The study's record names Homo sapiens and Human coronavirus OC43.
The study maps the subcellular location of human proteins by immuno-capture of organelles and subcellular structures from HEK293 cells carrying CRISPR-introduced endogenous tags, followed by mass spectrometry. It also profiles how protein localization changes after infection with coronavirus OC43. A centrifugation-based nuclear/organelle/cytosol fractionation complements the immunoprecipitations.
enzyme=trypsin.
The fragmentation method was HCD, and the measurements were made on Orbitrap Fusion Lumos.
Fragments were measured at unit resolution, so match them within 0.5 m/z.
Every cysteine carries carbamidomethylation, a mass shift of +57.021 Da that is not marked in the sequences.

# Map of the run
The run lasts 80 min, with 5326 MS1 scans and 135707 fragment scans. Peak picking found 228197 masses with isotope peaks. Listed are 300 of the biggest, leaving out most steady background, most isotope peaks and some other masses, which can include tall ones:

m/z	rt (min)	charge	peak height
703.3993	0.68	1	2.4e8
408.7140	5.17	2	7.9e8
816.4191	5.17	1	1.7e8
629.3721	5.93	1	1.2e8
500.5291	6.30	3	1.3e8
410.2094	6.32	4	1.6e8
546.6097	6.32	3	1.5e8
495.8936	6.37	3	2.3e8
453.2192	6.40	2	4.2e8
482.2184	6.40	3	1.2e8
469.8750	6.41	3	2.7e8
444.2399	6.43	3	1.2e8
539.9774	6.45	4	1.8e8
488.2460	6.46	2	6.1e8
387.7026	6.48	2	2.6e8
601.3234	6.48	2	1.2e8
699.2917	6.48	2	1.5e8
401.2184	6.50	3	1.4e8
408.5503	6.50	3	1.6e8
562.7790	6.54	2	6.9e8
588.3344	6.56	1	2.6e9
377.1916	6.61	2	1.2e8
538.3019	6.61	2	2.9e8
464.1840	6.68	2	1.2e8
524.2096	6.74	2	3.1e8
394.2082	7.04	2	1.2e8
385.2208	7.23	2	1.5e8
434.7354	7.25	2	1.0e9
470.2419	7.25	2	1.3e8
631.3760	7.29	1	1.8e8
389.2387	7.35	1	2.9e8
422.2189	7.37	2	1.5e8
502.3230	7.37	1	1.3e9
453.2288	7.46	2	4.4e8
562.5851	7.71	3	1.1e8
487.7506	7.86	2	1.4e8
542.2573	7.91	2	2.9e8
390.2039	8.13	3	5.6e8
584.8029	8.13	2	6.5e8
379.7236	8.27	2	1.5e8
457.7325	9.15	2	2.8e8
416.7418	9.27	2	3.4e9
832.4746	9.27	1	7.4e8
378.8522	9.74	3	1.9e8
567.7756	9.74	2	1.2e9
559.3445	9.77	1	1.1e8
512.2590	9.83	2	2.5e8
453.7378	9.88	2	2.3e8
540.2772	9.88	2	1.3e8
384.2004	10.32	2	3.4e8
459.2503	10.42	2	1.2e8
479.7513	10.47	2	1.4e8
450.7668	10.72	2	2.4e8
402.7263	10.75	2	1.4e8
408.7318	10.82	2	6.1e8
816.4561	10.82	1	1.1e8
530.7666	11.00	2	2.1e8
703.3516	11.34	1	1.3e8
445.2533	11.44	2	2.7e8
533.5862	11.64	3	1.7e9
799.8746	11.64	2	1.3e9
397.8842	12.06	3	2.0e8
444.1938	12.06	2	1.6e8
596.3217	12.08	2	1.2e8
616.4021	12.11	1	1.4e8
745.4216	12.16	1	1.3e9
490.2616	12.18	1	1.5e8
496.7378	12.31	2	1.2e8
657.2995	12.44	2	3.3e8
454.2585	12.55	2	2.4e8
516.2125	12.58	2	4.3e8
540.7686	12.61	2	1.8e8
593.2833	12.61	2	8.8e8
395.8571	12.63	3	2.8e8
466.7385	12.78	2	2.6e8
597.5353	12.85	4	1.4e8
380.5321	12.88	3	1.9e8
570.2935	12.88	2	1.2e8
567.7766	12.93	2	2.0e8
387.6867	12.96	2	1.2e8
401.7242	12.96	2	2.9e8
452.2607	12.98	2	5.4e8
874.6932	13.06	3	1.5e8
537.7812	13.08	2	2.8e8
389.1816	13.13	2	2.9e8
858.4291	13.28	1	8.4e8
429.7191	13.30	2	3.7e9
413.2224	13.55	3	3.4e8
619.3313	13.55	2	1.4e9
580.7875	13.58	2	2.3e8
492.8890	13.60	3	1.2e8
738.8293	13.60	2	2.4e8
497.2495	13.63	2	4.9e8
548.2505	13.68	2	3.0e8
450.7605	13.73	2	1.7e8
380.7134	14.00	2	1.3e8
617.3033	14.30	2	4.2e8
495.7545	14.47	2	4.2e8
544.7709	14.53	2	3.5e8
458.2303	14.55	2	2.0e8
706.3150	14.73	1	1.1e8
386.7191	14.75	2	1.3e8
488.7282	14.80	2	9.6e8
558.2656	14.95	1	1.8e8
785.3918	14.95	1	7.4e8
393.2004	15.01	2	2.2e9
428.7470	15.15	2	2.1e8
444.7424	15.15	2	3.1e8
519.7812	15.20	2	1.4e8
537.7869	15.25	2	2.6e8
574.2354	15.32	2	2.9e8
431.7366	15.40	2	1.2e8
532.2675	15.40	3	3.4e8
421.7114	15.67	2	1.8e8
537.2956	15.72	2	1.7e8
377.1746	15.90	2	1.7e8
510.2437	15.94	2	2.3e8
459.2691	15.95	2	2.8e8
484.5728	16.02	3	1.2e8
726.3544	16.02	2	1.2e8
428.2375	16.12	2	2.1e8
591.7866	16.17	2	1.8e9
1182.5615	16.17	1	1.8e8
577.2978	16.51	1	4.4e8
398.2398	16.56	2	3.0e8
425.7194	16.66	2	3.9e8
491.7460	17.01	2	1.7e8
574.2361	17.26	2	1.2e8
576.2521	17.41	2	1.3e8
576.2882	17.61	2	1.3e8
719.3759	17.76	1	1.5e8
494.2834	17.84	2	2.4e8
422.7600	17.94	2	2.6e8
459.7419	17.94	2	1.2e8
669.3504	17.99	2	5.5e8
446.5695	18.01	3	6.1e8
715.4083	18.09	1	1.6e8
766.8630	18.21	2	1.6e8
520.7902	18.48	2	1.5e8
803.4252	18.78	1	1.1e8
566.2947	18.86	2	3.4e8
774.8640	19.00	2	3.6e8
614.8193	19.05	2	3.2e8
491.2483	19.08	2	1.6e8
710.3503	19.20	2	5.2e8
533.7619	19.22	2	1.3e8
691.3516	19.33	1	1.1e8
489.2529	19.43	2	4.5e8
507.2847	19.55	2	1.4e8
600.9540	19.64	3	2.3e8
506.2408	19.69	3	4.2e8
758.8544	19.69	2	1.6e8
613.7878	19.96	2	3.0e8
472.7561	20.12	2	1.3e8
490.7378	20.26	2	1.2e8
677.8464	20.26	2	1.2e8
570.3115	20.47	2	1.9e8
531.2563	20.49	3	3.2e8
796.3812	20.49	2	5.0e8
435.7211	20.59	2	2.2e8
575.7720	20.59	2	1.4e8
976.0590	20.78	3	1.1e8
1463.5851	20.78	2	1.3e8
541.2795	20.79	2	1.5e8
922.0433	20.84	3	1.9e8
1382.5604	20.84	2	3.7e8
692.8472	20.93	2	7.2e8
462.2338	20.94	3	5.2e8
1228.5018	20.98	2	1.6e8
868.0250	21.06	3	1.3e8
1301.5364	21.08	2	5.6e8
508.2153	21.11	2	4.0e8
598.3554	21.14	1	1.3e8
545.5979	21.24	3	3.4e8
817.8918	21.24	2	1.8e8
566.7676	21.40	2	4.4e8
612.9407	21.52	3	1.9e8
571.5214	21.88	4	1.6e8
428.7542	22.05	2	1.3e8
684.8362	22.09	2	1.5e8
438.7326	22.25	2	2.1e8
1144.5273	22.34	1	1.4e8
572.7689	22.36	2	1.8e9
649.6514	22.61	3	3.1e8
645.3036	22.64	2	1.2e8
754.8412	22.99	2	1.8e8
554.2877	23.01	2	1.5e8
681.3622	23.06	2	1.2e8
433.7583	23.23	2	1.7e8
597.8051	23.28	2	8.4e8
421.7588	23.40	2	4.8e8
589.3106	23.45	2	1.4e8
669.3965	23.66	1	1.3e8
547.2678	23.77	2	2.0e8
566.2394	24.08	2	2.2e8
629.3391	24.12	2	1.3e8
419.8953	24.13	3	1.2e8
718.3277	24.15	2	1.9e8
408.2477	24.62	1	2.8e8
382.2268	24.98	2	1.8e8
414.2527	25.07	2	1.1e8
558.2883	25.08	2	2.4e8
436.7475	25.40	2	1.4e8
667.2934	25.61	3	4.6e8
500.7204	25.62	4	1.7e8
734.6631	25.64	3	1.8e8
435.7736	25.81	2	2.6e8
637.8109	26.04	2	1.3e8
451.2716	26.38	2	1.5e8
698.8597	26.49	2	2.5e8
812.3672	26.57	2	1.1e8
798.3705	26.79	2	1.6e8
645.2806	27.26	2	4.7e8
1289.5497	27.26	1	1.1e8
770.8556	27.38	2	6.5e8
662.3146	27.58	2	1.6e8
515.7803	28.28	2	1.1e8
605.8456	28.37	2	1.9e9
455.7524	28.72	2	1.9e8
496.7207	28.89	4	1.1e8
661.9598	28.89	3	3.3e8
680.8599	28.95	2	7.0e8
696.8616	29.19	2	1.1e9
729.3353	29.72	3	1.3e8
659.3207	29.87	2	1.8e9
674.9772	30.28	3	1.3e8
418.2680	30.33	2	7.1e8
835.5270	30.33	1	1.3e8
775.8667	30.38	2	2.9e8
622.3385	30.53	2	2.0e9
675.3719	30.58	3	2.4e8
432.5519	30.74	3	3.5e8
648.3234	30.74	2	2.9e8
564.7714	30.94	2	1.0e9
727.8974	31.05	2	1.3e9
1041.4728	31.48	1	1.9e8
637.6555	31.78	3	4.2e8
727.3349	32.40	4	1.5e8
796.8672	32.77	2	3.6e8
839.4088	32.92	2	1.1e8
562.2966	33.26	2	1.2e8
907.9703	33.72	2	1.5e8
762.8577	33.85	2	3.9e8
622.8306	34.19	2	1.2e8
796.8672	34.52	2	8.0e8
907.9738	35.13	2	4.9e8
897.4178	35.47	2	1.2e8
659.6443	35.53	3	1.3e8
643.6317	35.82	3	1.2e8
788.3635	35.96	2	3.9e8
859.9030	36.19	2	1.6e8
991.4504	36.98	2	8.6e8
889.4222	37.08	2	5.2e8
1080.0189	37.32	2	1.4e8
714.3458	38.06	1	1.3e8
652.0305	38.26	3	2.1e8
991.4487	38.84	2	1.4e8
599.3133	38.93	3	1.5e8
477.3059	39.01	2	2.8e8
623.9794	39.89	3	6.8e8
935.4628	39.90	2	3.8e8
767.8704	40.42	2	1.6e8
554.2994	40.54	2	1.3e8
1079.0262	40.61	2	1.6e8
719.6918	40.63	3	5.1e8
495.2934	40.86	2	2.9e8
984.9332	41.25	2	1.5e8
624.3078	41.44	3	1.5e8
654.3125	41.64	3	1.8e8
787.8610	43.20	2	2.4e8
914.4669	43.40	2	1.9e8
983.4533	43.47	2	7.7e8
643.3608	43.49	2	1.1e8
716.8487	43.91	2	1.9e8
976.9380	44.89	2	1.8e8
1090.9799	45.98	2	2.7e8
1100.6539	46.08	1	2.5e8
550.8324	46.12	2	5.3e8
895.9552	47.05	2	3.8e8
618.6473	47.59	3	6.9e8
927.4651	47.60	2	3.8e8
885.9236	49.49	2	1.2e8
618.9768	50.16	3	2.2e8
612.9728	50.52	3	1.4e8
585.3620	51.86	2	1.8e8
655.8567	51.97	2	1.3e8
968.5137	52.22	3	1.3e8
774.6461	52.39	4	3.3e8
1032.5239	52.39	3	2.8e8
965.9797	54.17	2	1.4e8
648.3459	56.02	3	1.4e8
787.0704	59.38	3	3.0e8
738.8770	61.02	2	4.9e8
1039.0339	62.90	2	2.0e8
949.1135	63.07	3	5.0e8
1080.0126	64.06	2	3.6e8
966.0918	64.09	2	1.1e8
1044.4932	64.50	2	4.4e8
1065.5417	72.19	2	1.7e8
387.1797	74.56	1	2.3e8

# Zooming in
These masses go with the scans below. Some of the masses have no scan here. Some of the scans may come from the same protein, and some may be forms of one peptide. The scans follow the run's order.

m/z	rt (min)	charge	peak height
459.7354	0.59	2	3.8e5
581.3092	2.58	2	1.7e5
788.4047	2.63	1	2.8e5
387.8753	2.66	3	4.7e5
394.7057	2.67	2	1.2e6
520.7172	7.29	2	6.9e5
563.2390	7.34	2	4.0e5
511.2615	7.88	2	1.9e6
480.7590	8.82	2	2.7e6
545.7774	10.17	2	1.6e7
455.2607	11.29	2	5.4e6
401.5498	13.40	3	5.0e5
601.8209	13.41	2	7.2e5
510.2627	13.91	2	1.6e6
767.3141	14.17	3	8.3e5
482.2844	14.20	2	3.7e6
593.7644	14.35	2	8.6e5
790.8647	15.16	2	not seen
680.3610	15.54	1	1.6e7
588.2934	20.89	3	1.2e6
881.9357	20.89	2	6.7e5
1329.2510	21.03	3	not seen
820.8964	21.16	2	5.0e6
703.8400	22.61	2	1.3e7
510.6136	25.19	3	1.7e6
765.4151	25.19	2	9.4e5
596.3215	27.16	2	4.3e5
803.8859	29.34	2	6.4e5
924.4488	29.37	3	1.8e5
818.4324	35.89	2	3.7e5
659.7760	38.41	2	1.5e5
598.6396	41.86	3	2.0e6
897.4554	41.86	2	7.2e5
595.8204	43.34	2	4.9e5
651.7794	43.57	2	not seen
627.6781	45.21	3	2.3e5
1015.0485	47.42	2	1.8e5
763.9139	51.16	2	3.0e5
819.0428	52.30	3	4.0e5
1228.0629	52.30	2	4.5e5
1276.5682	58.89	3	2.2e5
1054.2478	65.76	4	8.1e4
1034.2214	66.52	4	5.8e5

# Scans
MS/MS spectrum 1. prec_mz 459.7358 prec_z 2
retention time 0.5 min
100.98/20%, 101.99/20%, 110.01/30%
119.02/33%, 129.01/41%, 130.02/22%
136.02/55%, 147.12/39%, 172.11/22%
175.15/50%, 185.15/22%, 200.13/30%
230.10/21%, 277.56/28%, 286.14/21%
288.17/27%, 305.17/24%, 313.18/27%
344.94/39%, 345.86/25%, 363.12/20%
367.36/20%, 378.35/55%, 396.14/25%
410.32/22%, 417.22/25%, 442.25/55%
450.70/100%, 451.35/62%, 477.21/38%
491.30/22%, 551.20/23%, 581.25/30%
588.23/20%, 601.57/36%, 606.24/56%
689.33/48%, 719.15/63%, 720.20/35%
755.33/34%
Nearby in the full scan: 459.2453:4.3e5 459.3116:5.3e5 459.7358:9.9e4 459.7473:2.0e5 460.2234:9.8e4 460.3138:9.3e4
Putative peptide: QALENSTR
Match confidence: very high, 99%
Peak annotations:
y(1)	175.15
y(3)	363.12
y(4)	477.21
y(5)	606.24
b(2)	200.13
b(3)	313.18
b(4)	442.25
y(4)-H2O^2+	230.10
y(5)-H2O	588.23
a(1)	100.98
a(2)	172.11
prec-H2O^2+	450.70

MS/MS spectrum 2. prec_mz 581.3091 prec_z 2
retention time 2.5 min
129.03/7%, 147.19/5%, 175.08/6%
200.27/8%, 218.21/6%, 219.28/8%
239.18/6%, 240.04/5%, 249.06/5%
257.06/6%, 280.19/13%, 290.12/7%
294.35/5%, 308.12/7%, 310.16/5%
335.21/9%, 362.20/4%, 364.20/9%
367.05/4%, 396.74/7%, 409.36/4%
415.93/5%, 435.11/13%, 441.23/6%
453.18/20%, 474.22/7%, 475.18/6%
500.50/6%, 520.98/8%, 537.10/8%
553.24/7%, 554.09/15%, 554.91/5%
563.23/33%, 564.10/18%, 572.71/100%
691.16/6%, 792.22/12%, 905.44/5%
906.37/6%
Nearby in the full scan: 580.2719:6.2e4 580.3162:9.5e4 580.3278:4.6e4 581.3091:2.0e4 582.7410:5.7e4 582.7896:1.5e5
Putative peptide: QQITHLHER
Match confidence: very high, 99%
Peak annotations:
y(1)	175.08
y(3)	441.23
y(4)	554.09
y(5)	691.16
y(6)	792.22
y(6)^2+	396.74
y(7)	905.44
b(2)	257.06
y(4)-NH3	537.10
b(4)-H2O or y(7)^2+	453.18
y(4) isotope	554.91

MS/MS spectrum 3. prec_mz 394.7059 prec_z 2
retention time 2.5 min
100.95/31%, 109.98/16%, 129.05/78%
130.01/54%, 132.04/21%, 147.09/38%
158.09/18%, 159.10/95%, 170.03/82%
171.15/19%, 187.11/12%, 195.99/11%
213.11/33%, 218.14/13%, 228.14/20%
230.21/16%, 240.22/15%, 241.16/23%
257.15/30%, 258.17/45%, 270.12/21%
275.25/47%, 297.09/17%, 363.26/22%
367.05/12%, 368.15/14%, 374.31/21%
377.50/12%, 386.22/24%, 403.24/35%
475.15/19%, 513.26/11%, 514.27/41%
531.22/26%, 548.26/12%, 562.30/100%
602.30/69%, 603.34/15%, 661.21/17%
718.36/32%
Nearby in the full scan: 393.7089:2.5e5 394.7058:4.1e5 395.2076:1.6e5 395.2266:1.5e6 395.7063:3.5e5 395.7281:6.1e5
Putative peptide: WAQGAGAK
Match confidence: very high, 99%
Peak annotations:
y(1)	147.09
y(2)	218.14
y(3)	275.25
y(5)	403.24
y(6)	531.22
y(7)	602.30
b(2)	258.17
b(3)	386.22
b(5)	514.27
y(1)-H2O	129.05
y(3)-H2O	257.15
y(6)-H2O	513.26
b(2)-H2O	240.22
b(3)-H2O	368.15
a(2)	230.21
y(7) isotope	603.34

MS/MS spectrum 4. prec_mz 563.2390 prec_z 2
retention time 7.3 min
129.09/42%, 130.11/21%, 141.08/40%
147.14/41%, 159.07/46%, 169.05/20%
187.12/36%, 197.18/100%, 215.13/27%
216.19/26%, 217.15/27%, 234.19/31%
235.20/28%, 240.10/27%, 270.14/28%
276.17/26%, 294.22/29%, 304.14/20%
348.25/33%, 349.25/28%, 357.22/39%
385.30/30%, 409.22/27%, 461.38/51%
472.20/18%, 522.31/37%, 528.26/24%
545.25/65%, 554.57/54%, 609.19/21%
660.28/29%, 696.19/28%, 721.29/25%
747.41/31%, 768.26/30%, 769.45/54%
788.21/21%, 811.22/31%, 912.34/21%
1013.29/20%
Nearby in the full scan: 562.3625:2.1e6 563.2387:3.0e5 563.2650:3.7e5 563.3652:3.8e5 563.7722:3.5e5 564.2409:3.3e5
Putative peptide: GEQDSSLDM[Oxidation]K
Match confidence: very high, 99%
Peak annotations:
y(1)	147.14
y(2)	294.22
y(3)	409.22
y(4)	522.31
y(5)	609.19
y(7)	811.22
b(2)	187.12
y(1)-H2O	129.09
y(2)-H2O	276.17
b(2)-H2O	169.05
a(2)	159.07
prec-H2O^2+	554.57

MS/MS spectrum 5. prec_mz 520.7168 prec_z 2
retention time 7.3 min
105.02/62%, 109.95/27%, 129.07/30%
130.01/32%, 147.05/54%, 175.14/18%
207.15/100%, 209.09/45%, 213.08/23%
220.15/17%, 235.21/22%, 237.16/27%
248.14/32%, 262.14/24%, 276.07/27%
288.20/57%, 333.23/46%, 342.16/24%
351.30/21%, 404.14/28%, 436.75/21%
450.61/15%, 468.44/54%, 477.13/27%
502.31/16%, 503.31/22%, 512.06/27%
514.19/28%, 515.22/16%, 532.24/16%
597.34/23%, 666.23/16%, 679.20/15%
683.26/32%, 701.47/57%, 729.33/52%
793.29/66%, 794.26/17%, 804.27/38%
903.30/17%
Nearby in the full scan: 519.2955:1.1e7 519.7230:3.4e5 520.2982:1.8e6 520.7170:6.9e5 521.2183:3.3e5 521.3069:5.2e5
Putative peptide: SCNM[Oxidation]QAWK
Match confidence: very high, 99%
Peak annotations:
y(1)	147.05
y(2)	333.23
y(3)	404.14
y(4)	532.24
y(5)	679.20
y(6)	793.29
y(7)^2+	477.13
b(2)	248.14
y(1)-H2O	129.07
y(1)-NH3	130.01
y(4)-H2O	514.19
a(2)	220.15
y(6) isotope	794.26

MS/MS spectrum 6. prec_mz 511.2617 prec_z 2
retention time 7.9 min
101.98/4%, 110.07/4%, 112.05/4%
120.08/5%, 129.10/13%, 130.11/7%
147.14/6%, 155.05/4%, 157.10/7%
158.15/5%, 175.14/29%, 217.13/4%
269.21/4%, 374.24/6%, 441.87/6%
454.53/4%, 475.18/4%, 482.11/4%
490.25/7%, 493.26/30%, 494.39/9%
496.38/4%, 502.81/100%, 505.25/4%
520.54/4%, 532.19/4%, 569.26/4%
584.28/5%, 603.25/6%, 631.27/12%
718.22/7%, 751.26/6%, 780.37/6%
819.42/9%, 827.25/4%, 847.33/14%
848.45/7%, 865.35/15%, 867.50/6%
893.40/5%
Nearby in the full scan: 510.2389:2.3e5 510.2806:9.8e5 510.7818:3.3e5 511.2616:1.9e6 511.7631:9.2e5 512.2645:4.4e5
Putative peptide: RNGFGVSER
Match confidence: very high, 99%
Peak annotations:
y(1)	175.14
y(4)	490.25
y(7)	751.26
y(8)	865.35
b(4)	475.18
b(5)	532.19
b(6)	631.27
b(7)	718.22
b(8)	847.33
y(1)-H2O	157.10
a(1)	129.10
a(6)	603.25
a(8)	819.42
Imm-F	120.08
b(8) isotope	848.45

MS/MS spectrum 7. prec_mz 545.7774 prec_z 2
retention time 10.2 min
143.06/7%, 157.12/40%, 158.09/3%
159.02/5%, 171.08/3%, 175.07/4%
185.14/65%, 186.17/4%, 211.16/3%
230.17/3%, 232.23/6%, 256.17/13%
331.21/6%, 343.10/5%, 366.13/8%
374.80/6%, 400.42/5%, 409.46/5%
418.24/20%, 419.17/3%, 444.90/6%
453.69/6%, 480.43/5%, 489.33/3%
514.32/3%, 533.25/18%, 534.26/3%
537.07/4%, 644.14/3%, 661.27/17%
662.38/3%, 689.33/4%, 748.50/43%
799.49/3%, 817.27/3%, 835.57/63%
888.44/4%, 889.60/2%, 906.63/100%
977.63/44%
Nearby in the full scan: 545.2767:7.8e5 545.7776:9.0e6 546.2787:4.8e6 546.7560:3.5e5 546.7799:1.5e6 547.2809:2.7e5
Putative peptide: IAASSQDSVGR
Match confidence: very high, 99%
Peak annotations:
y(1)	175.07
y(2)	232.23
y(3)	331.21
y(4)	418.24
y(5)	533.25
y(6)	661.27
y(7)	748.50
y(7)^2+	374.80
y(8)	835.57
y(9)	906.63
y(9)^2+	453.69
y(10)	977.63
y(10)^2+	489.33
b(2)	185.14
b(3)	256.17
b(4)	343.10
y(8)-H2O	817.27
a(2) or y(1)-H2O	157.12
y(7)-H2O^2+ or y(7)-NH3^2+	366.13
y(4) isotope	419.17
y(5) isotope	534.26
y(6) isotope	662.38

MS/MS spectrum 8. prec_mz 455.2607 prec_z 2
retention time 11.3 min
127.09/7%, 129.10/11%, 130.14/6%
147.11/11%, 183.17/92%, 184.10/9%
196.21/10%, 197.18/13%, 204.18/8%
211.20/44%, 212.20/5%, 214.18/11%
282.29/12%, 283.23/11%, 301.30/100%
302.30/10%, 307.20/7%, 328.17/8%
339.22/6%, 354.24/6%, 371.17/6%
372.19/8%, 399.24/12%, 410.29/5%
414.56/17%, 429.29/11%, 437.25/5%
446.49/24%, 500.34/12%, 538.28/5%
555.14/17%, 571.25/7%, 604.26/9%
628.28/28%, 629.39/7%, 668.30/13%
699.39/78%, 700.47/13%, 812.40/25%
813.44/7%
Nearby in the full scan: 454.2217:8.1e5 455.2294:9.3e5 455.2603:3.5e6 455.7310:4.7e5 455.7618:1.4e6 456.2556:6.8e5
Putative peptide: PLAGAAGAPGK
Match confidence: very high, 99%
Peak annotations:
y(1)	147.11
y(2)	204.18
y(3)	301.30
y(4)	372.19
y(5)	429.29
y(6)	500.34
y(7)	571.25
y(8)	628.28
y(9)	699.39
y(10)	812.40
b(2)	211.20
b(3)	282.29
b(4)	339.22
b(5)	410.29
b(7)	538.28
y(1)-H2O	129.10
y(4)-H2O	354.24
a(2)	183.17
prec-H2O^2+	446.49
y(8) isotope	629.39
y(9) isotope	700.47
y(10) isotope	813.44

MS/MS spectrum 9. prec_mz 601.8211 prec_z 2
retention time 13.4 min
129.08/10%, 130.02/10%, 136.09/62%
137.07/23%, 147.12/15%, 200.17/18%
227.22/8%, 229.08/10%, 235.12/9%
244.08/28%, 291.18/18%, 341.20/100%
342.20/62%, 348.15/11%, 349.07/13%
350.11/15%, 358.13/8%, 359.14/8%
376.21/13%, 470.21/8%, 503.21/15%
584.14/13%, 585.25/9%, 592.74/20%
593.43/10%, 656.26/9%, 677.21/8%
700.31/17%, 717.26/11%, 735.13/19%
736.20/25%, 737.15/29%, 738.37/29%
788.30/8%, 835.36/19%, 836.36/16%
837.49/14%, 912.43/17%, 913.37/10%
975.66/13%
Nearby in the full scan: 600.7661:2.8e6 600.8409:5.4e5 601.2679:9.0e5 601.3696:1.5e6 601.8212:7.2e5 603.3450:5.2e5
Putative peptide: LRESLTPDGSK
Match confidence: high, 90%
Peak annotations:
y(1)	147.12
y(3)	291.18
y(5)	503.21
y(7)	717.26
b(8)	912.43
y(1)-H2O	129.08
y(1)-NH3	130.02
b(6) or y(7)-NH3	700.31
prec-H2O^2+	592.74
b(8) isotope	913.37

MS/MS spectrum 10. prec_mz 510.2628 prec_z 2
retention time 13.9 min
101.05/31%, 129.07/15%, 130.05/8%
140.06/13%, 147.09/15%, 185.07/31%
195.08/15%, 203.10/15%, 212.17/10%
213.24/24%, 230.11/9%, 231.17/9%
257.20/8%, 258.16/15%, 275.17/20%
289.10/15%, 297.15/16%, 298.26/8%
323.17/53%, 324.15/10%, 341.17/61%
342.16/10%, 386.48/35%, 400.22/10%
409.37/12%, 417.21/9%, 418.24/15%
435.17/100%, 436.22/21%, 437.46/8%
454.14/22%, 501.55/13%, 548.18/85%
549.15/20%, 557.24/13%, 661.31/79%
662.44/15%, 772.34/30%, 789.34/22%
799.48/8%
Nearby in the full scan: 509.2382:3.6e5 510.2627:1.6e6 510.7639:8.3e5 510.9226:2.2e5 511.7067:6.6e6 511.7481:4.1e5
Putative peptide: ETQLICQK
Match confidence: very high, 99%
Peak annotations:
y(1)	147.09
y(2)	275.17
y(3)	435.17
y(4)	548.18
y(5)	661.31
y(6)	789.34
y(1)-H2O	129.07
y(2)-H2O	257.20
y(2)-NH3	258.16
y(3)-H2O	417.21
y(6)-NH3	772.34
b(3)-H2O	341.17
b(4)-H2O	454.14
a(2)	203.10
a(5)	557.24
y(3) isotope	436.22
y(4) isotope	549.15
y(5) isotope	662.44

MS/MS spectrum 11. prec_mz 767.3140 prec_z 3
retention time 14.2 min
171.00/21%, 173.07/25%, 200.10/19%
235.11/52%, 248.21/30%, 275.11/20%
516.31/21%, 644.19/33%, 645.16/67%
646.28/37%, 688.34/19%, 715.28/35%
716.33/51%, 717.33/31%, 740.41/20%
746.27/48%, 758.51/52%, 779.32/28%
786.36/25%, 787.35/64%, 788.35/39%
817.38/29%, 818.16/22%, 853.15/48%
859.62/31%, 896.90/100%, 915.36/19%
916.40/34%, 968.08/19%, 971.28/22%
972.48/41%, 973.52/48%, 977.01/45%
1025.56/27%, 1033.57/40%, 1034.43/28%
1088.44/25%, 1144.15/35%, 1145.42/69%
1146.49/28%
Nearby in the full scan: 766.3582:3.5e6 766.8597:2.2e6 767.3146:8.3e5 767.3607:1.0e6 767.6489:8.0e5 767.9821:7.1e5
Putative peptide: SM[Oxidation]NCSAEETENDHSTETLTK
Match confidence: very high, 99%
Peak annotations:
y(2)	248.21
y(7)	779.32
y(8)	916.40
y(9)^2+	516.31
y(10)	1145.42
y(12)^2+	688.34
y(14)^2+	817.38
y(15)^2+	853.15
y(16)^2+	896.90
y(18)^2+	1033.57
b(2)	235.11
y(10) isotope	1146.49

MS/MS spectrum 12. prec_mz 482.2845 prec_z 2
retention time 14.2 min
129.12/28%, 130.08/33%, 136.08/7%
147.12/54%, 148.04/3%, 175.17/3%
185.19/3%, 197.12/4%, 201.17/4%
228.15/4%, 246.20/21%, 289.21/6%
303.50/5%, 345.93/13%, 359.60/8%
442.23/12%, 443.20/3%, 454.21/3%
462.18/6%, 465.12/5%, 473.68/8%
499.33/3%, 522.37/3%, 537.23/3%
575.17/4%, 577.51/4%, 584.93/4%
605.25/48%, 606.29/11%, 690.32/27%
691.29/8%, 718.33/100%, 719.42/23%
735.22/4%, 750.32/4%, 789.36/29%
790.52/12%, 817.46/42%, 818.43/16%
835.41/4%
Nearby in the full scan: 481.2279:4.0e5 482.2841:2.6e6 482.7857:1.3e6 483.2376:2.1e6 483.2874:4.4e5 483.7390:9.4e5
Putative peptide: GRVEYLVK
Match confidence: very high, 99%
Peak annotations:
y(1)	147.12
y(2)	246.20
y(4)	522.37
b(4)	442.23
b(5)	605.25
b(6)	718.33
b(7)	817.46
y(1)-H2O	129.12
y(1)-NH3	130.08
y(2)-H2O	228.15
b(2)-NH3	197.12
a(6)	690.32
Imm-Y	136.08
b(4) isotope	443.20
b(5) isotope	606.29
b(6) isotope	719.42
b(7) isotope	818.43

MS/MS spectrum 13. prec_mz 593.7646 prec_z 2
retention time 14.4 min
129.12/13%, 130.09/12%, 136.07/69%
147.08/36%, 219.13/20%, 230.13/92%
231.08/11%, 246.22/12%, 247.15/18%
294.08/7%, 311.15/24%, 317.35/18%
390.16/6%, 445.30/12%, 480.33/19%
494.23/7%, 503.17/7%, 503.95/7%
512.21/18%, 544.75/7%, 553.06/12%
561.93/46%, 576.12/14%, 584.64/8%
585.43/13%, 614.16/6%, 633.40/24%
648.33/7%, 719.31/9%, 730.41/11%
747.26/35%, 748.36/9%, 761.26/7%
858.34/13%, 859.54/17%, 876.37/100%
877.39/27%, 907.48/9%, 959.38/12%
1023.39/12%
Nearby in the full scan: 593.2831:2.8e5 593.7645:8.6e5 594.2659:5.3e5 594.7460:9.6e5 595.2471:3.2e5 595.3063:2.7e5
Putative peptide: YM[Oxidation]ENGMQAVK
Match confidence: very high, 99%
Peak annotations:
y(1)	147.08
y(2)	246.22
y(4)	445.30
y(5)	576.12
y(6)	633.40
y(7)	747.26
y(8)	876.37
y(9)^2+	512.21
b(2)	311.15
y(1)-H2O	129.12
y(7)-NH3	730.41
y(8)-H2O	858.34
y(9)-H2O^2+	503.17
b(2)-NH3	294.08
y(3) or y(6)^2+	317.35
y(9) or b(9)-NH3	1023.39
prec-H2O^2+	584.64
y(7) isotope	748.36
y(8) isotope	877.39

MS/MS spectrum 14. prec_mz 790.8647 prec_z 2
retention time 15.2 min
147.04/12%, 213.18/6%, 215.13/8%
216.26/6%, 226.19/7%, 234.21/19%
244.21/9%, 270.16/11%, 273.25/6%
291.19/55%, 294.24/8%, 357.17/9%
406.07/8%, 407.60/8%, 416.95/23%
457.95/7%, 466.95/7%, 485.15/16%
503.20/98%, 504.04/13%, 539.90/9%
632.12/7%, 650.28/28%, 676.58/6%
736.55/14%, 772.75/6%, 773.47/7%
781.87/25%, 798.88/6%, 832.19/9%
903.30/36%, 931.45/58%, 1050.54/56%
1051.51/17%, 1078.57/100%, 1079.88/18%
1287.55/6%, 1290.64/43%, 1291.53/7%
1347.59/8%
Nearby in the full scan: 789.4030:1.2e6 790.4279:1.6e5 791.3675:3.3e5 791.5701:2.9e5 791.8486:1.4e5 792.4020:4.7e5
Putative peptide: RHGYGCTVFPDGSK
Match confidence: very high, 99%
Peak annotations:
y(1)	147.04
y(2)	234.21
y(3)	291.19
y(4)	406.07
y(5)	503.20
y(6)	650.28
y(12)	1287.55
b(2)	294.24
b(7)	832.19
b(8)	931.45
b(9)	1078.57
b(9)^2+	539.90
b(11)	1290.64
b(12)	1347.59
y(3)-H2O	273.25
y(5)-H2O	485.15
b(7)^2+ or y(8)-H2O^2+	416.95
y(10)-NH3 or a(9)	1050.54
prec-H2O^2+	781.87
y(5) isotope	504.04
b(11) isotope	1291.53

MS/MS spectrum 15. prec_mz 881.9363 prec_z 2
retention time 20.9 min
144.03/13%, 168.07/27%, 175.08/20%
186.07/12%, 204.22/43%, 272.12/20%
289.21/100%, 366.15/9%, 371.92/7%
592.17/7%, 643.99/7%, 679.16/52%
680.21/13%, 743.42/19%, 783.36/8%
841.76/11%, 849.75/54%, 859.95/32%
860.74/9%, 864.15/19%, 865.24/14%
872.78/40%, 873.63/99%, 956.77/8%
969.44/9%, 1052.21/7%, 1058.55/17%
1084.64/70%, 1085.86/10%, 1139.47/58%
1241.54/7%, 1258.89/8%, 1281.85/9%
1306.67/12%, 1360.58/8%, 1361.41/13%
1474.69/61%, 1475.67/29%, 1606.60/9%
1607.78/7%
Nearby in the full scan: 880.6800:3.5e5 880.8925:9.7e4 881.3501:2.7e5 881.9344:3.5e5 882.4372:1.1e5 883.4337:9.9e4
Putative peptide: RSNVLTGLQDSSTDNR
Match confidence: very high, 99%
Peak annotations:
y(1)	175.08
y(2)	289.21
y(5)	592.17
y(6)	679.16
y(12)	1306.67
y(15)	1606.60
b(8)	841.76
b(9)	969.44
b(10)	1084.64
b(12)	1258.89
b(14)	1474.69
y(2)-NH3	272.12
b(12)-NH3	1241.54
prec-H2O^2+	872.78
y(6) isotope	680.21
b(14) isotope	1475.67
y(15) isotope	1607.78

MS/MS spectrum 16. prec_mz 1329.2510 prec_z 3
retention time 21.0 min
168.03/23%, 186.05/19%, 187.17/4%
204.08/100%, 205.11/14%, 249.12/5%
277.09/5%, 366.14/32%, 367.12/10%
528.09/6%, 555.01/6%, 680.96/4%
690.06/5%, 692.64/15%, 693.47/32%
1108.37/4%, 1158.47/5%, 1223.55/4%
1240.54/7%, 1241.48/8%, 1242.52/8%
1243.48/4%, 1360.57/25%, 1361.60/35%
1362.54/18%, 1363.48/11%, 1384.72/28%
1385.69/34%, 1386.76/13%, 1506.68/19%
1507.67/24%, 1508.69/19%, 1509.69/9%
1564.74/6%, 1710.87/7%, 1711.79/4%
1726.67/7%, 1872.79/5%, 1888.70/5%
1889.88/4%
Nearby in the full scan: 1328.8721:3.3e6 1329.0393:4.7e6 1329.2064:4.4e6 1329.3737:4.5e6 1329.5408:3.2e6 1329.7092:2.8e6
Putative peptide: GQGEYSGSWSHGFEVVGGYTWPSGN[Deamidated]TYQGYWAQGKR with an M+1 precursor
Match confidence: very low, 20%
Alternative assignments: GQGEYSGSWSHGFEVVGGYTWPSGNTYQGYWAQ[Deamidated]GKR with an M+1 precursor (very low, 10%); GQGEYSGSWSHGFEVVGGYTWPSGNTYQGYWAQGKR with an M+2 precursor (very low, 10%); GQGEYSGSWSHGFEVVGGYTWPSGNTYQ[Deamidated]GYWAQGKR with an M+1 precursor (very low, 10%)
Peak annotations for the first candidate:
b(2)	186.05
b(2)-H2O	168.03
b(11)-H2O	1158.47

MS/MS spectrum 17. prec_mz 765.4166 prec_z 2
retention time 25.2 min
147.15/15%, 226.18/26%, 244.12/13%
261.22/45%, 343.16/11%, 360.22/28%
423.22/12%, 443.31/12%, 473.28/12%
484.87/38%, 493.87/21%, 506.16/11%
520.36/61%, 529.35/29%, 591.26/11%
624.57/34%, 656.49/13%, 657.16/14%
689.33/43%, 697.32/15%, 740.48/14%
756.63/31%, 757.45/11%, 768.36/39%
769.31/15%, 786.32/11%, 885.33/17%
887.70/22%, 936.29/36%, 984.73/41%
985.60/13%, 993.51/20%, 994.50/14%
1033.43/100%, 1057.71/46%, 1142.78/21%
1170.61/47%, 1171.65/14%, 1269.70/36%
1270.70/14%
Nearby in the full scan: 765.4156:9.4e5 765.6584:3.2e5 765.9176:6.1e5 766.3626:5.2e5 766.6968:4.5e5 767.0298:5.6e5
Putative peptide: RSVADEQVTAIVNK
Match confidence: very high, 99%
Peak annotations:
y(1)	147.15
y(2)	261.22
y(3)	360.22
y(4)	473.28
b(3)	343.16
b(5)	529.35
b(7)	786.32
b(8)	885.33
b(8)^2+	443.31
b(9)^2+	493.87
b(10)	1057.71
b(11)	1170.61
b(12)	1269.70
b(2)-H2O	226.18
b(7)-H2O	768.36
b(2) or y(2)-NH3	244.12
prec-H2O^2+	756.63
b(7)-H2O isotope	769.31
b(11) isotope	1171.65
b(12) isotope	1270.70

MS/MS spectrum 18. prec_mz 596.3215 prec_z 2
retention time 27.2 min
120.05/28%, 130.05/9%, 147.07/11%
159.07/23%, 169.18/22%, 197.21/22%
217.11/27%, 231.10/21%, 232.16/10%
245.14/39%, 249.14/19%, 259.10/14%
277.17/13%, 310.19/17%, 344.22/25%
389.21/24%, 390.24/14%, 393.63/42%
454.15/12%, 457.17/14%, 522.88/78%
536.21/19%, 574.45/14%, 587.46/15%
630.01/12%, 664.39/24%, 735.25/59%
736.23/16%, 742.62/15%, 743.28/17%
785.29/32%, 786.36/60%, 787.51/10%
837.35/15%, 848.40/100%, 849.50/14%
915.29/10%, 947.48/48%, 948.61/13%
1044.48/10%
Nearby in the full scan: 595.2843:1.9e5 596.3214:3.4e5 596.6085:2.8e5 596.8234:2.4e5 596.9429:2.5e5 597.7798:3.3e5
Putative peptide: FPVLAQSSGTGK
Match confidence: very high, 99%
Peak annotations:
y(1)	147.07
y(6)	536.21
y(7)	664.39
y(8)	735.25
y(9)	848.40
y(10)	947.48
y(11)	1044.48
y(11)^2+	522.88
b(2)	245.14
b(3)	344.22
b(4)	457.17
b(7)	743.28
y(1)-NH3	130.05
a(2)	217.11
prec-H2O^2+	587.46
y(8) isotope	736.23
y(9) isotope	849.50
y(10) isotope	948.61

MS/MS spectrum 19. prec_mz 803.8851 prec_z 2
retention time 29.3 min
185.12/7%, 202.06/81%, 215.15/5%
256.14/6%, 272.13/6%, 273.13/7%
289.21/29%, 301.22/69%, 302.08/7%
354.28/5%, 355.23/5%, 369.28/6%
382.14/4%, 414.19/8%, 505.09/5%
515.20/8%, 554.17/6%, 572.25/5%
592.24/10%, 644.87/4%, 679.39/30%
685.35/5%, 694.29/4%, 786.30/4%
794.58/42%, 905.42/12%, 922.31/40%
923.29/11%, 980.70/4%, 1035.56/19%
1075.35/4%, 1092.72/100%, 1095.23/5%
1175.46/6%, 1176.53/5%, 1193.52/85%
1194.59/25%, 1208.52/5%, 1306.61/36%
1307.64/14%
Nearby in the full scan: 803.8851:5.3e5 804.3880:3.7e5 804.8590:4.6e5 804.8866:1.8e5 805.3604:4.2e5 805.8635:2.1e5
Relative to scan 15, the neutral mass is about 156.10 Da lighter. Shared peaks include scan 15's y(2), y(5), y(6) and y(12). Moved by the same mass: that scan's b(8) to 685.35 (b(7) here).
Putative peptide: SNVLTGLQDSSTDNR
Match confidence: very high, 99%
Peak annotations:
y(2)	289.21
y(4)	505.09
y(5)	592.24
y(6)	679.39
y(8)	922.31
y(9)	1035.56
y(10)	1092.72
y(11)	1193.52
y(12)	1306.61
b(2)	202.06
b(3)	301.22
b(4)	414.19
b(5)	515.20
b(6)	572.25
b(7)	685.35
y(2)-NH3	272.13
y(8)-NH3	905.42
y(10)-NH3	1075.35
y(12)-H2O^2+	644.87
y(13)-H2O^2+	694.29
b(2)-NH3	185.12
b(6)-H2O	554.17
a(3)	273.13
y(8) isotope	923.29
y(11) isotope	1194.59
y(12) isotope	1307.64

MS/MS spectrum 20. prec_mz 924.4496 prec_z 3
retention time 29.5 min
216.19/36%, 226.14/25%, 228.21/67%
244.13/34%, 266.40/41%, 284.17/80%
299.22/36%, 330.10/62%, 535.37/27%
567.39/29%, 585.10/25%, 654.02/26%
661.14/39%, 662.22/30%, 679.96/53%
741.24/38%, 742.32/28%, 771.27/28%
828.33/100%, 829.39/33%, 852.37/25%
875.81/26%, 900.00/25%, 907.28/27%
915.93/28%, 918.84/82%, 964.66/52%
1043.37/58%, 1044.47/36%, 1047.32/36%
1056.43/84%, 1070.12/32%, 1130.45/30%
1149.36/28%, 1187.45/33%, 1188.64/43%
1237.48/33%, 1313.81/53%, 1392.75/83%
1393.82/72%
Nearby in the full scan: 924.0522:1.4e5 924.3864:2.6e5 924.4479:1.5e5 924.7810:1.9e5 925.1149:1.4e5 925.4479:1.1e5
Putative peptide: LNAPQHPPVDVEDGDGSSQSSSALVHK
Match confidence: very high, 99%
Peak annotations:
y(2)	284.17
y(5)	567.39
y(6)	654.02
y(7)	741.24
y(8)	828.33
y(10)	1043.37
y(11)	1130.45
y(12)	1187.45
y(14)^2+	679.96
y(17)^2+	852.37
y(21)^2+	1056.43
y(23)^2+	1188.64
y(24)^2+	1237.48
b(2)	228.21
b(3)	299.22
b(6)	661.14
b(26)^3+	875.81
b(10)^2+ or y(16)^3+	535.37
y(8) isotope	829.39
y(10) isotope	1044.47

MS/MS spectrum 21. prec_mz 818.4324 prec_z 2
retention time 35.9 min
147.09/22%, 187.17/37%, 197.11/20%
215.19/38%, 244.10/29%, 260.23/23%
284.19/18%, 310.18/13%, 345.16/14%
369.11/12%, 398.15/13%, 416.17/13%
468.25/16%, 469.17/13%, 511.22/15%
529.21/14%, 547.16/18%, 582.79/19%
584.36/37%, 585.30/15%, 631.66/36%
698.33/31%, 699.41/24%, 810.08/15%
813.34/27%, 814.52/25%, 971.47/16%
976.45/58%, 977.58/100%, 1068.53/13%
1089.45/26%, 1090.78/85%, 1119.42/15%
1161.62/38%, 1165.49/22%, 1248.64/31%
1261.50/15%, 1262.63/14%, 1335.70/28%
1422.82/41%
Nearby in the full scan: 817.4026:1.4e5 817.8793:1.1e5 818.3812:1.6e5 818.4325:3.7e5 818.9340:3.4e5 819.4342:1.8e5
Putative peptide: ITSSSAIYDNPNLIK
Match confidence: very high, 99%
Peak annotations:
y(1)	147.09
y(2)	260.23
y(5)	584.36
y(6)	698.33
y(7)	813.34
y(8)	976.45
y(9)	1089.45
b(2)	215.19
b(6)	547.16
y(7)-H2O^2+	398.15
b(2)-H2O	197.11
b(3)-H2O	284.19
b(6)-H2O	529.21
a(2)	187.17
y(5) isotope	585.30

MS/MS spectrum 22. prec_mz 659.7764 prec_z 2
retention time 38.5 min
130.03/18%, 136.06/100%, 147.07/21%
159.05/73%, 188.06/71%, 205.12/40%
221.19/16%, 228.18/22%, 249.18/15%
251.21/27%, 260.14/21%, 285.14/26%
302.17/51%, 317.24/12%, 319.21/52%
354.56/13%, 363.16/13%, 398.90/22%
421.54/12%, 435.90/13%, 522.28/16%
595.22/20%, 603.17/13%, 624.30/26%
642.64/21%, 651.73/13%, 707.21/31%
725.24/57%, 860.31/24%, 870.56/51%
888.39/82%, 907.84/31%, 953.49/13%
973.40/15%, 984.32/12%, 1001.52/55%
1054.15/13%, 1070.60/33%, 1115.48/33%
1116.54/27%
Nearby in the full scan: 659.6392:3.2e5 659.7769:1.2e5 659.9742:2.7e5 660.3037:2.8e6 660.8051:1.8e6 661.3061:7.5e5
Putative peptide: EM[Oxidation]SCCLFDLK
Match confidence: high, 90%
Peak annotations:
y(1)	147.07
y(2)	260.14
y(4)	522.28
y(9)^2+	595.22
y(1)-NH3	130.03
a(2)	249.18

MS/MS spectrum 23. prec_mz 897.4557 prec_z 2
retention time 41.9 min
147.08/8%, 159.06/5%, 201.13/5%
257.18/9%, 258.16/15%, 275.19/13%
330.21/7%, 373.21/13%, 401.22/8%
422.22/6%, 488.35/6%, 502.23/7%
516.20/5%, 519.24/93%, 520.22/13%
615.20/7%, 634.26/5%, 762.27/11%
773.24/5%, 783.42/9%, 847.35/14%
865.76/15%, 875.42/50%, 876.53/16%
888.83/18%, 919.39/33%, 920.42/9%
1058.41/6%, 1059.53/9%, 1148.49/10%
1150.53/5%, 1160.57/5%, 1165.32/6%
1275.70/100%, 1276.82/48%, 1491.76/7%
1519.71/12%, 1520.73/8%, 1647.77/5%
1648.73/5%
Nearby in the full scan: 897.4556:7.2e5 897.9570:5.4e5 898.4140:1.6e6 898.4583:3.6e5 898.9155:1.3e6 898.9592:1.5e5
Putative peptide: IDRTEFIPSTDPFQK
Match confidence: very high, 99%
Peak annotations:
y(1)	147.08
y(2)	275.19
y(3)	422.22
y(4)	519.24
y(5)	634.26
y(8)	919.39
y(13)^2+	783.42
b(5)	615.20
b(6)	762.27
b(7)	875.42
b(9)	1059.53
b(10)	1160.57
b(11)	1275.70
b(13)	1519.71
b(14)	1647.77
y(2)-H2O	257.18
y(2)-NH3	258.16
y(4)-NH3	502.23
a(2)	201.13
a(7)	847.35
a(13)	1491.76
y(4) isotope	520.22
b(7) isotope	876.53
y(8) isotope	920.42
b(11) isotope	1276.82
b(13) isotope	1520.73
b(14) isotope	1648.73

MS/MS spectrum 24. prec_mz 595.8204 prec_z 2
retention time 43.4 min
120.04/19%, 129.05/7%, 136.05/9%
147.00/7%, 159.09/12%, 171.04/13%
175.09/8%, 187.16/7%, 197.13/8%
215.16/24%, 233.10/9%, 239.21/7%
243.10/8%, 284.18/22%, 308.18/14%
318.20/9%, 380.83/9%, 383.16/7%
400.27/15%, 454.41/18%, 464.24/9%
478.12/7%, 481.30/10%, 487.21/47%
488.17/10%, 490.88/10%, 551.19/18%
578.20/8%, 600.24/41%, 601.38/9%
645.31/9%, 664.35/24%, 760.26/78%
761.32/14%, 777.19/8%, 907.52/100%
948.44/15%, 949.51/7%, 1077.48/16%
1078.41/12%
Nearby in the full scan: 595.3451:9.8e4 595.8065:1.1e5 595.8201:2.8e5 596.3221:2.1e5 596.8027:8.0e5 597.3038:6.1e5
Putative peptide: IGIFCISPQR
Match confidence: very high, 99%
Peak annotations:
y(1)	175.09
y(3)	400.27
y(4)	487.21
y(5)	600.24
y(6)	760.26
y(6)^2+	380.83
y(7)	907.52
y(7)^2+	454.41
y(9)	1077.48
b(2)	171.04
b(3)	284.18
y(3)-NH3	383.16
Imm-F	120.04
y(4) isotope	488.17
y(5) isotope	601.38
y(6) isotope	761.32
y(9) isotope	1078.41

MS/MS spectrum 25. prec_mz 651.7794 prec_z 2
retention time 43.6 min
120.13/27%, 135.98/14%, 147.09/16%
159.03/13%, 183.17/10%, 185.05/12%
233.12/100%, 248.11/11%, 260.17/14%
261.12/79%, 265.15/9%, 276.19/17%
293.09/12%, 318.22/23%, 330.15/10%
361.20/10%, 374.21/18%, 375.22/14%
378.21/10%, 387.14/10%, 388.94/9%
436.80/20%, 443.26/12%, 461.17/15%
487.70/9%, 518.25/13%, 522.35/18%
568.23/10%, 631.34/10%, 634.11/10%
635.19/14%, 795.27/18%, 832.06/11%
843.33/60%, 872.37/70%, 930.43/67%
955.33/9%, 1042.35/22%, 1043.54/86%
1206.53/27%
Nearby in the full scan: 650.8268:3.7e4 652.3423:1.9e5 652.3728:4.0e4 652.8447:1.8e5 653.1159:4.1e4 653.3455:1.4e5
Compared with scan 22, this peptide measures about 15.99 Da lighter. The peaks in common include that scan's y(1), y(2) and y(4).
Putative peptide: EMSCCLFDLK
Match confidence: very high, 99%
Peak annotations:
y(1)	147.09
y(2)	260.17
y(4)	522.35
y(5)	635.19
y(5)^2+	318.22
y(6)	795.27
y(7)	955.33
y(8)	1042.35
b(2)	261.12
b(8)	1043.54
b(3)-H2O	330.15
a(2)	233.12
Imm-F	120.13

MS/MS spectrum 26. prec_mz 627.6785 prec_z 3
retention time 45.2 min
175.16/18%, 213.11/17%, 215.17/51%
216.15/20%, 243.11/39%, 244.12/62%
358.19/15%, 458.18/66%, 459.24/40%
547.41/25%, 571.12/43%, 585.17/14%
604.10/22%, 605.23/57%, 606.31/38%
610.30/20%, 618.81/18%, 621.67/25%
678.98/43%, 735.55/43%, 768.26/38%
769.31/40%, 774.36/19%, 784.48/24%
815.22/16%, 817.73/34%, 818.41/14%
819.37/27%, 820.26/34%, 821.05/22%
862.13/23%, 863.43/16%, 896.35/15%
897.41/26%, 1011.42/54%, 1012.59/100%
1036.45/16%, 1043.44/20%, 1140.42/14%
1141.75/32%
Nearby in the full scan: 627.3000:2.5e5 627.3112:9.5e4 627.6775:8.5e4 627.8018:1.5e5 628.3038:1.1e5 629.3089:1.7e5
Putative peptide: AGLGILHDIEGIRYEPK
Match confidence: high, 90%
Peak annotations:
y(2)	244.12
y(10)^2+	610.30
y(11)^2+	678.98
y(12)^2+	735.55
y(14)^2+	820.26
y(14)^3+	547.41
y(15)^3+	585.17
y(16)^3+	604.10
b(15)^2+	819.37
prec-H2O^3+	621.67

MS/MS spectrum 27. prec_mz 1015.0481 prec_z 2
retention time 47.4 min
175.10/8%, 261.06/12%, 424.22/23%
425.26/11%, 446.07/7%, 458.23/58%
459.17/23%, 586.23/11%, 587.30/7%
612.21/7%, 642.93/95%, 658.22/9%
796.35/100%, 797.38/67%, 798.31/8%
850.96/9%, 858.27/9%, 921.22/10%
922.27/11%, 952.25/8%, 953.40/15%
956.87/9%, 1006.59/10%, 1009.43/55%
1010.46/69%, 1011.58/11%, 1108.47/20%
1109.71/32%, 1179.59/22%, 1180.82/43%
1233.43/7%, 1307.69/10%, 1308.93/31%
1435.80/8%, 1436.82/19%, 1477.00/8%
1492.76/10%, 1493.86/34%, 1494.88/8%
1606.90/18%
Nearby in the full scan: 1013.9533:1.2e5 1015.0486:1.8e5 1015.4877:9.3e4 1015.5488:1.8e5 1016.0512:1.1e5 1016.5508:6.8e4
Putative peptide: YLM[Oxidation]LGQQAVGGVPIQPSVR
Match confidence: very high, 99%
Peak annotations:
y(1)	175.10
y(4)	458.23
y(5)	586.23
y(7)	796.35
y(9)	952.25
y(10)	1009.43
y(11)	1108.47
y(12)	1179.59
y(13)	1307.69
y(14)	1435.80
y(15)	1492.76
b(3)	424.22
b(8)	921.22
b(12)	1233.43
y(4) isotope	459.17
y(7) isotope	797.38

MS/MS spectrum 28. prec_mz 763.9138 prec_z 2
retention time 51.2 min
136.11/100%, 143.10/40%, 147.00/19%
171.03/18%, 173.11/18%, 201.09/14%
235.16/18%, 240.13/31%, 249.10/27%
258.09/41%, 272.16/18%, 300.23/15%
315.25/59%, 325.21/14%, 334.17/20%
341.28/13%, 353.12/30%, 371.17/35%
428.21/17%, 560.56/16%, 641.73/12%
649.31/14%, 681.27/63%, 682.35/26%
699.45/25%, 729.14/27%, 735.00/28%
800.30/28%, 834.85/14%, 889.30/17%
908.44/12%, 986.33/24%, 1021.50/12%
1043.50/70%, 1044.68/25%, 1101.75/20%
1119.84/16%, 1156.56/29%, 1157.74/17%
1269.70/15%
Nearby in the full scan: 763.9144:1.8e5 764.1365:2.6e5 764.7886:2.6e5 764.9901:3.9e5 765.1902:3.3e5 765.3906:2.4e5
Putative peptide: EQLLGWTAEALPAK
Match confidence: very high, 99%
Peak annotations:
y(1)	147.00
y(3)	315.25
y(4)	428.21
y(8)	800.30
y(9)	986.33
y(10)	1043.50
y(11)	1156.56
y(12)	1269.70
b(2)	258.09
b(3)	371.17
y(2)-NH3	201.09
y(7)-H2O^2+	341.28
b(2)-H2O	240.13
b(3)-H2O	353.12
y(10) isotope	1044.68
y(11) isotope	1157.74

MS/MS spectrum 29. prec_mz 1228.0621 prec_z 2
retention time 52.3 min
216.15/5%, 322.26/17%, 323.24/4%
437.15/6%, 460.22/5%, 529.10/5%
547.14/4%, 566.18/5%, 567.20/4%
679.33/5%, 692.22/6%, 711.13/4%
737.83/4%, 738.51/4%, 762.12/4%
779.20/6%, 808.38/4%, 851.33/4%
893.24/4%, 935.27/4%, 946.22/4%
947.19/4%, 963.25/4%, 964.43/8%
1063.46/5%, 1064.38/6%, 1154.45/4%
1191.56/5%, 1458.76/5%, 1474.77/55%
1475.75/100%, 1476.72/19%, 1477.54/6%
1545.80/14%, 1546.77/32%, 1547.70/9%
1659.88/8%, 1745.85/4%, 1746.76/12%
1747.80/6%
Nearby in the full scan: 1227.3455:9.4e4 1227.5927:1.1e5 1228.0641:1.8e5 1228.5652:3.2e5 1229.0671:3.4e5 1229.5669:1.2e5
Putative peptide: NTEDSYSLAPWQQQQIEDFR
Match confidence: very high, 99%
Peak annotations:
y(2)	322.26
y(3)	437.15
y(4)	566.18
y(5)	679.33
y(8)	1063.46
y(9)	1191.56
y(11)	1474.77
y(11)^2+	737.83
y(12)	1545.80
y(14)	1745.85
b(2)	216.15
b(4)	460.22
b(5)	547.14
b(5)-H2O	529.10
b(6)-H2O	692.22
b(7)-H2O	779.20
b(8)-NH3	893.24
b(9)-NH3	964.43

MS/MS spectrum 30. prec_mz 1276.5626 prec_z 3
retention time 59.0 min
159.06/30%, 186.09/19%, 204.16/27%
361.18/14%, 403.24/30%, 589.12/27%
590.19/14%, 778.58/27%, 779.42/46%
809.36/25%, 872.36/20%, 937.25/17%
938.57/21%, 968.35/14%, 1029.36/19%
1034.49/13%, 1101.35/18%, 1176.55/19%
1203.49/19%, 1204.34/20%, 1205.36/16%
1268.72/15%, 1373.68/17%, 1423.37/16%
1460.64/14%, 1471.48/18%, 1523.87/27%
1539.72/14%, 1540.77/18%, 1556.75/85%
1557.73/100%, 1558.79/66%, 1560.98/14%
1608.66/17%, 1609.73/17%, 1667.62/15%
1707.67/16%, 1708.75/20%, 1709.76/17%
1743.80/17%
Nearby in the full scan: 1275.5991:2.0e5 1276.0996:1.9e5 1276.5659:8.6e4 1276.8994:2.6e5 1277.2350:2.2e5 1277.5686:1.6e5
Putative peptide: GQGEYSGSWSHGFEVVGGYTWPSGNTYQGYWAQGK
Match confidence: high, 90%
Peak annotations:
y(2)	204.16
y(4)	403.24
y(7)	809.36
y(14)	1556.75
y(15)^2+	872.36
b(2)	186.09
b(15)	1608.66
b(16)	1707.67
y(14)-NH3	1539.72
b(20)-H2O^2+	1034.49
Imm-W	159.06
y(14) isotope	1557.73
b(15) isotope	1609.73
b(16) isotope	1708.75

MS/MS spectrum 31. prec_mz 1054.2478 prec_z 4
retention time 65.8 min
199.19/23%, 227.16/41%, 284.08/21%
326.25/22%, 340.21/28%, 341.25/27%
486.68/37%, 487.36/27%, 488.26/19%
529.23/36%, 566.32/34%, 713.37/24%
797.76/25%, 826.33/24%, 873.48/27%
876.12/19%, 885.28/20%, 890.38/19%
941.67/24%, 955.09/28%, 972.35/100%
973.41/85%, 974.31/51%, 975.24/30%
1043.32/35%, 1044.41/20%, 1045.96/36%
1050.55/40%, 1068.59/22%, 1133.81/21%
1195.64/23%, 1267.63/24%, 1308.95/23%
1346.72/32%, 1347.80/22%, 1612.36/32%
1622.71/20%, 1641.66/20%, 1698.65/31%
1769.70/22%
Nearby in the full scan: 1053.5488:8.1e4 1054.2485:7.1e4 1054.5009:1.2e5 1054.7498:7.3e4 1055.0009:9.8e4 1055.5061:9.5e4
Putative peptide: not identified

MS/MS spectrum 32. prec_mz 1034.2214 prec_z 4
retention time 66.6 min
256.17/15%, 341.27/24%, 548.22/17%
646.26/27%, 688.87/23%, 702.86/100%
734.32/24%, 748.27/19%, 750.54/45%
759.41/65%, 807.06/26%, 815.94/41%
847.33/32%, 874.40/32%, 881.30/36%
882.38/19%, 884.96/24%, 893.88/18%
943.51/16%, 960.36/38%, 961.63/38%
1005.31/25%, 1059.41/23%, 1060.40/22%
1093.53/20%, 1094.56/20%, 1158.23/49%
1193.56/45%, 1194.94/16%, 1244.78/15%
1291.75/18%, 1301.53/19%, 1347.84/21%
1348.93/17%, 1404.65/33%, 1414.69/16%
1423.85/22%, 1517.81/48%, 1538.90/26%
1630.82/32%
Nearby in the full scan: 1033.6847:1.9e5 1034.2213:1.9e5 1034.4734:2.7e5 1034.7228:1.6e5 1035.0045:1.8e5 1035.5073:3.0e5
Putative peptide: YGSSHTDVIVTEDENTAEFFLQHVDSACVFWNASTR with an M+1 precursor
Match confidence: low, 50%
Alternative assignments: YGSSHTDVIVTEDENTAEFFLQ[Deamidated]HVDSACVFWNASTR (very low, 15%)
Peak annotations for the first candidate:
y(5)	548.22
y(6)	734.32
y(7)	881.30
b(7)	748.27
b(8)	847.33
b(9)	960.36
b(10)	1059.41
b(13)	1404.65
b(13)^2+	702.86
b(23)^3+	874.40
y(22)-H2O^2+	1291.75
y(7) isotope	882.38

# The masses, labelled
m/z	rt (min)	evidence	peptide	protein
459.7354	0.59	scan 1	QALENSTR	CLMN
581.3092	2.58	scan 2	QQITHLHER	CEP85L
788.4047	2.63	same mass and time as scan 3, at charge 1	WAQGAGAK	CBX4
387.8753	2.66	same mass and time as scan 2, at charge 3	QQITHLHER	CEP85L
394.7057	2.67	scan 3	WAQGAGAK	CBX4
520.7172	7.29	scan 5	SCNM[Oxidation]QAWK	MCAT
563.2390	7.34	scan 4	GEQDSSLDM[Oxidation]K	CEP85L
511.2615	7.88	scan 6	RNGFGVSER	JPH1
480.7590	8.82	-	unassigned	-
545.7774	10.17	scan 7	IAASSQDSVGR	ALDH18A1
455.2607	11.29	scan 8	PLAGAAGAPGK	CBX4
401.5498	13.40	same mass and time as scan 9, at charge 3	LRESLTPDGSK	CEP85L
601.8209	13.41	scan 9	LRESLTPDGSK	CEP85L
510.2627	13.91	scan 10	ETQLICQK	CEP85L
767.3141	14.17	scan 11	SM[Oxidation]NCSAEETENDHSTETLTK	CEP85L
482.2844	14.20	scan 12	GRVEYLVK	CBX4
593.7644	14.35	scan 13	YM[Oxidation]ENGMQAVK	CBX4
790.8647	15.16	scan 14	RHGYGCTVFPDGSK	JPH1
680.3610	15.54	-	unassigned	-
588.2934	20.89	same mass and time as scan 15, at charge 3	RSNVLTGLQDSSTDNR	CBX4
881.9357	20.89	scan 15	RSNVLTGLQDSSTDNR	CBX4
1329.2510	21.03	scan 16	GQGEYSGSWSHGFEVVGGYTWPSGN[Deamidated]TYQGYWAQGKR with an M+1 precursor (only a guess)	JPH1, if the peptide is right
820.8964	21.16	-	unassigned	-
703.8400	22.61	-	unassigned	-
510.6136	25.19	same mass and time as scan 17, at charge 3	RSVADEQVTAIVNK	JPH1
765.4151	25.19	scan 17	RSVADEQVTAIVNK	JPH1
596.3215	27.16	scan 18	FPVLAQSSGTGK	DCP1B
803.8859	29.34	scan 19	SNVLTGLQDSSTDNR	CBX4
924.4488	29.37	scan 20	LNAPQHPPVDVEDGDGSSQSSSALVHK	JPH1
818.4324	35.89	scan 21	ITSSSAIYDNPNLIK	DCP1B
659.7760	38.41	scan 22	EM[Oxidation]SCCLFDLK	CEP85L
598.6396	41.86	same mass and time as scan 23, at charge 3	IDRTEFIPSTDPFQK	CCDC134
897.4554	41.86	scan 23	IDRTEFIPSTDPFQK	CCDC134
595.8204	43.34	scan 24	IGIFCISPQR	ATP13A3
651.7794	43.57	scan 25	EMSCCLFDLK	CEP85L
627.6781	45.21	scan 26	AGLGILHDIEGIRYEPK	OSGEPL1
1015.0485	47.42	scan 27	YLM[Oxidation]LGQQAVGGVPIQPSVR	CEP85L
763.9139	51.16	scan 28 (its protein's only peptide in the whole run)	EQLLGWTAEALPAK	ZNF589 (rests on one peptide)
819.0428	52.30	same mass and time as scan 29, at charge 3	NTEDSYSLAPWQQQQIEDFR	CEP85L
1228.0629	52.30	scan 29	NTEDSYSLAPWQQQQIEDFR	CEP85L
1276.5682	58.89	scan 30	GQGEYSGSWSHGFEVVGGYTWPSGNTYQGYWAQGK	JPH1
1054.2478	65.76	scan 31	unassigned	-
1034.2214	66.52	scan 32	YGSSHTDVIVTEDENTAEFFLQHVDSACVFWNASTR with an M+1 precursor (only a guess)	ALDH18A1, if the peptide is right

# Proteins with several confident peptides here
- Scans 2, 4, 9, 10, 11, 22, 25, 27 and 29: 8 peptides of Centrosomal protein of 85 kDa-like (CEP85L, Q5SZL2). These scans cover residues 114-124, 139-148, 277-295, 313-332, 383-391, 563-570, 718-727 and 752-771 of its 805 residues.
- Scans 3, 8, 12, 13, 15 and 19: 6 peptides of E3 SUMO-protein ligase CBX4 (CBX4, O00257). These scans cover residues 24-31, 89-104, 198-205, 213-223 and 269-278 of its 560 residues.
- Scans 6, 14, 17, 20 and 30: 5 peptides of Junctophilin-1 (JPH1, Q9HDC5). These scans cover residues 34-68, 290-298, 313-326, 499-512 and 557-583 of its 661 residues. Scan 16 may belong here too.
- Scans 18 and 21: 2 peptides of mRNA-decapping enzyme 1B (DCP1B, Q8IZD4). These scans cover residues 184-198 and 477-488 of its 617 residues.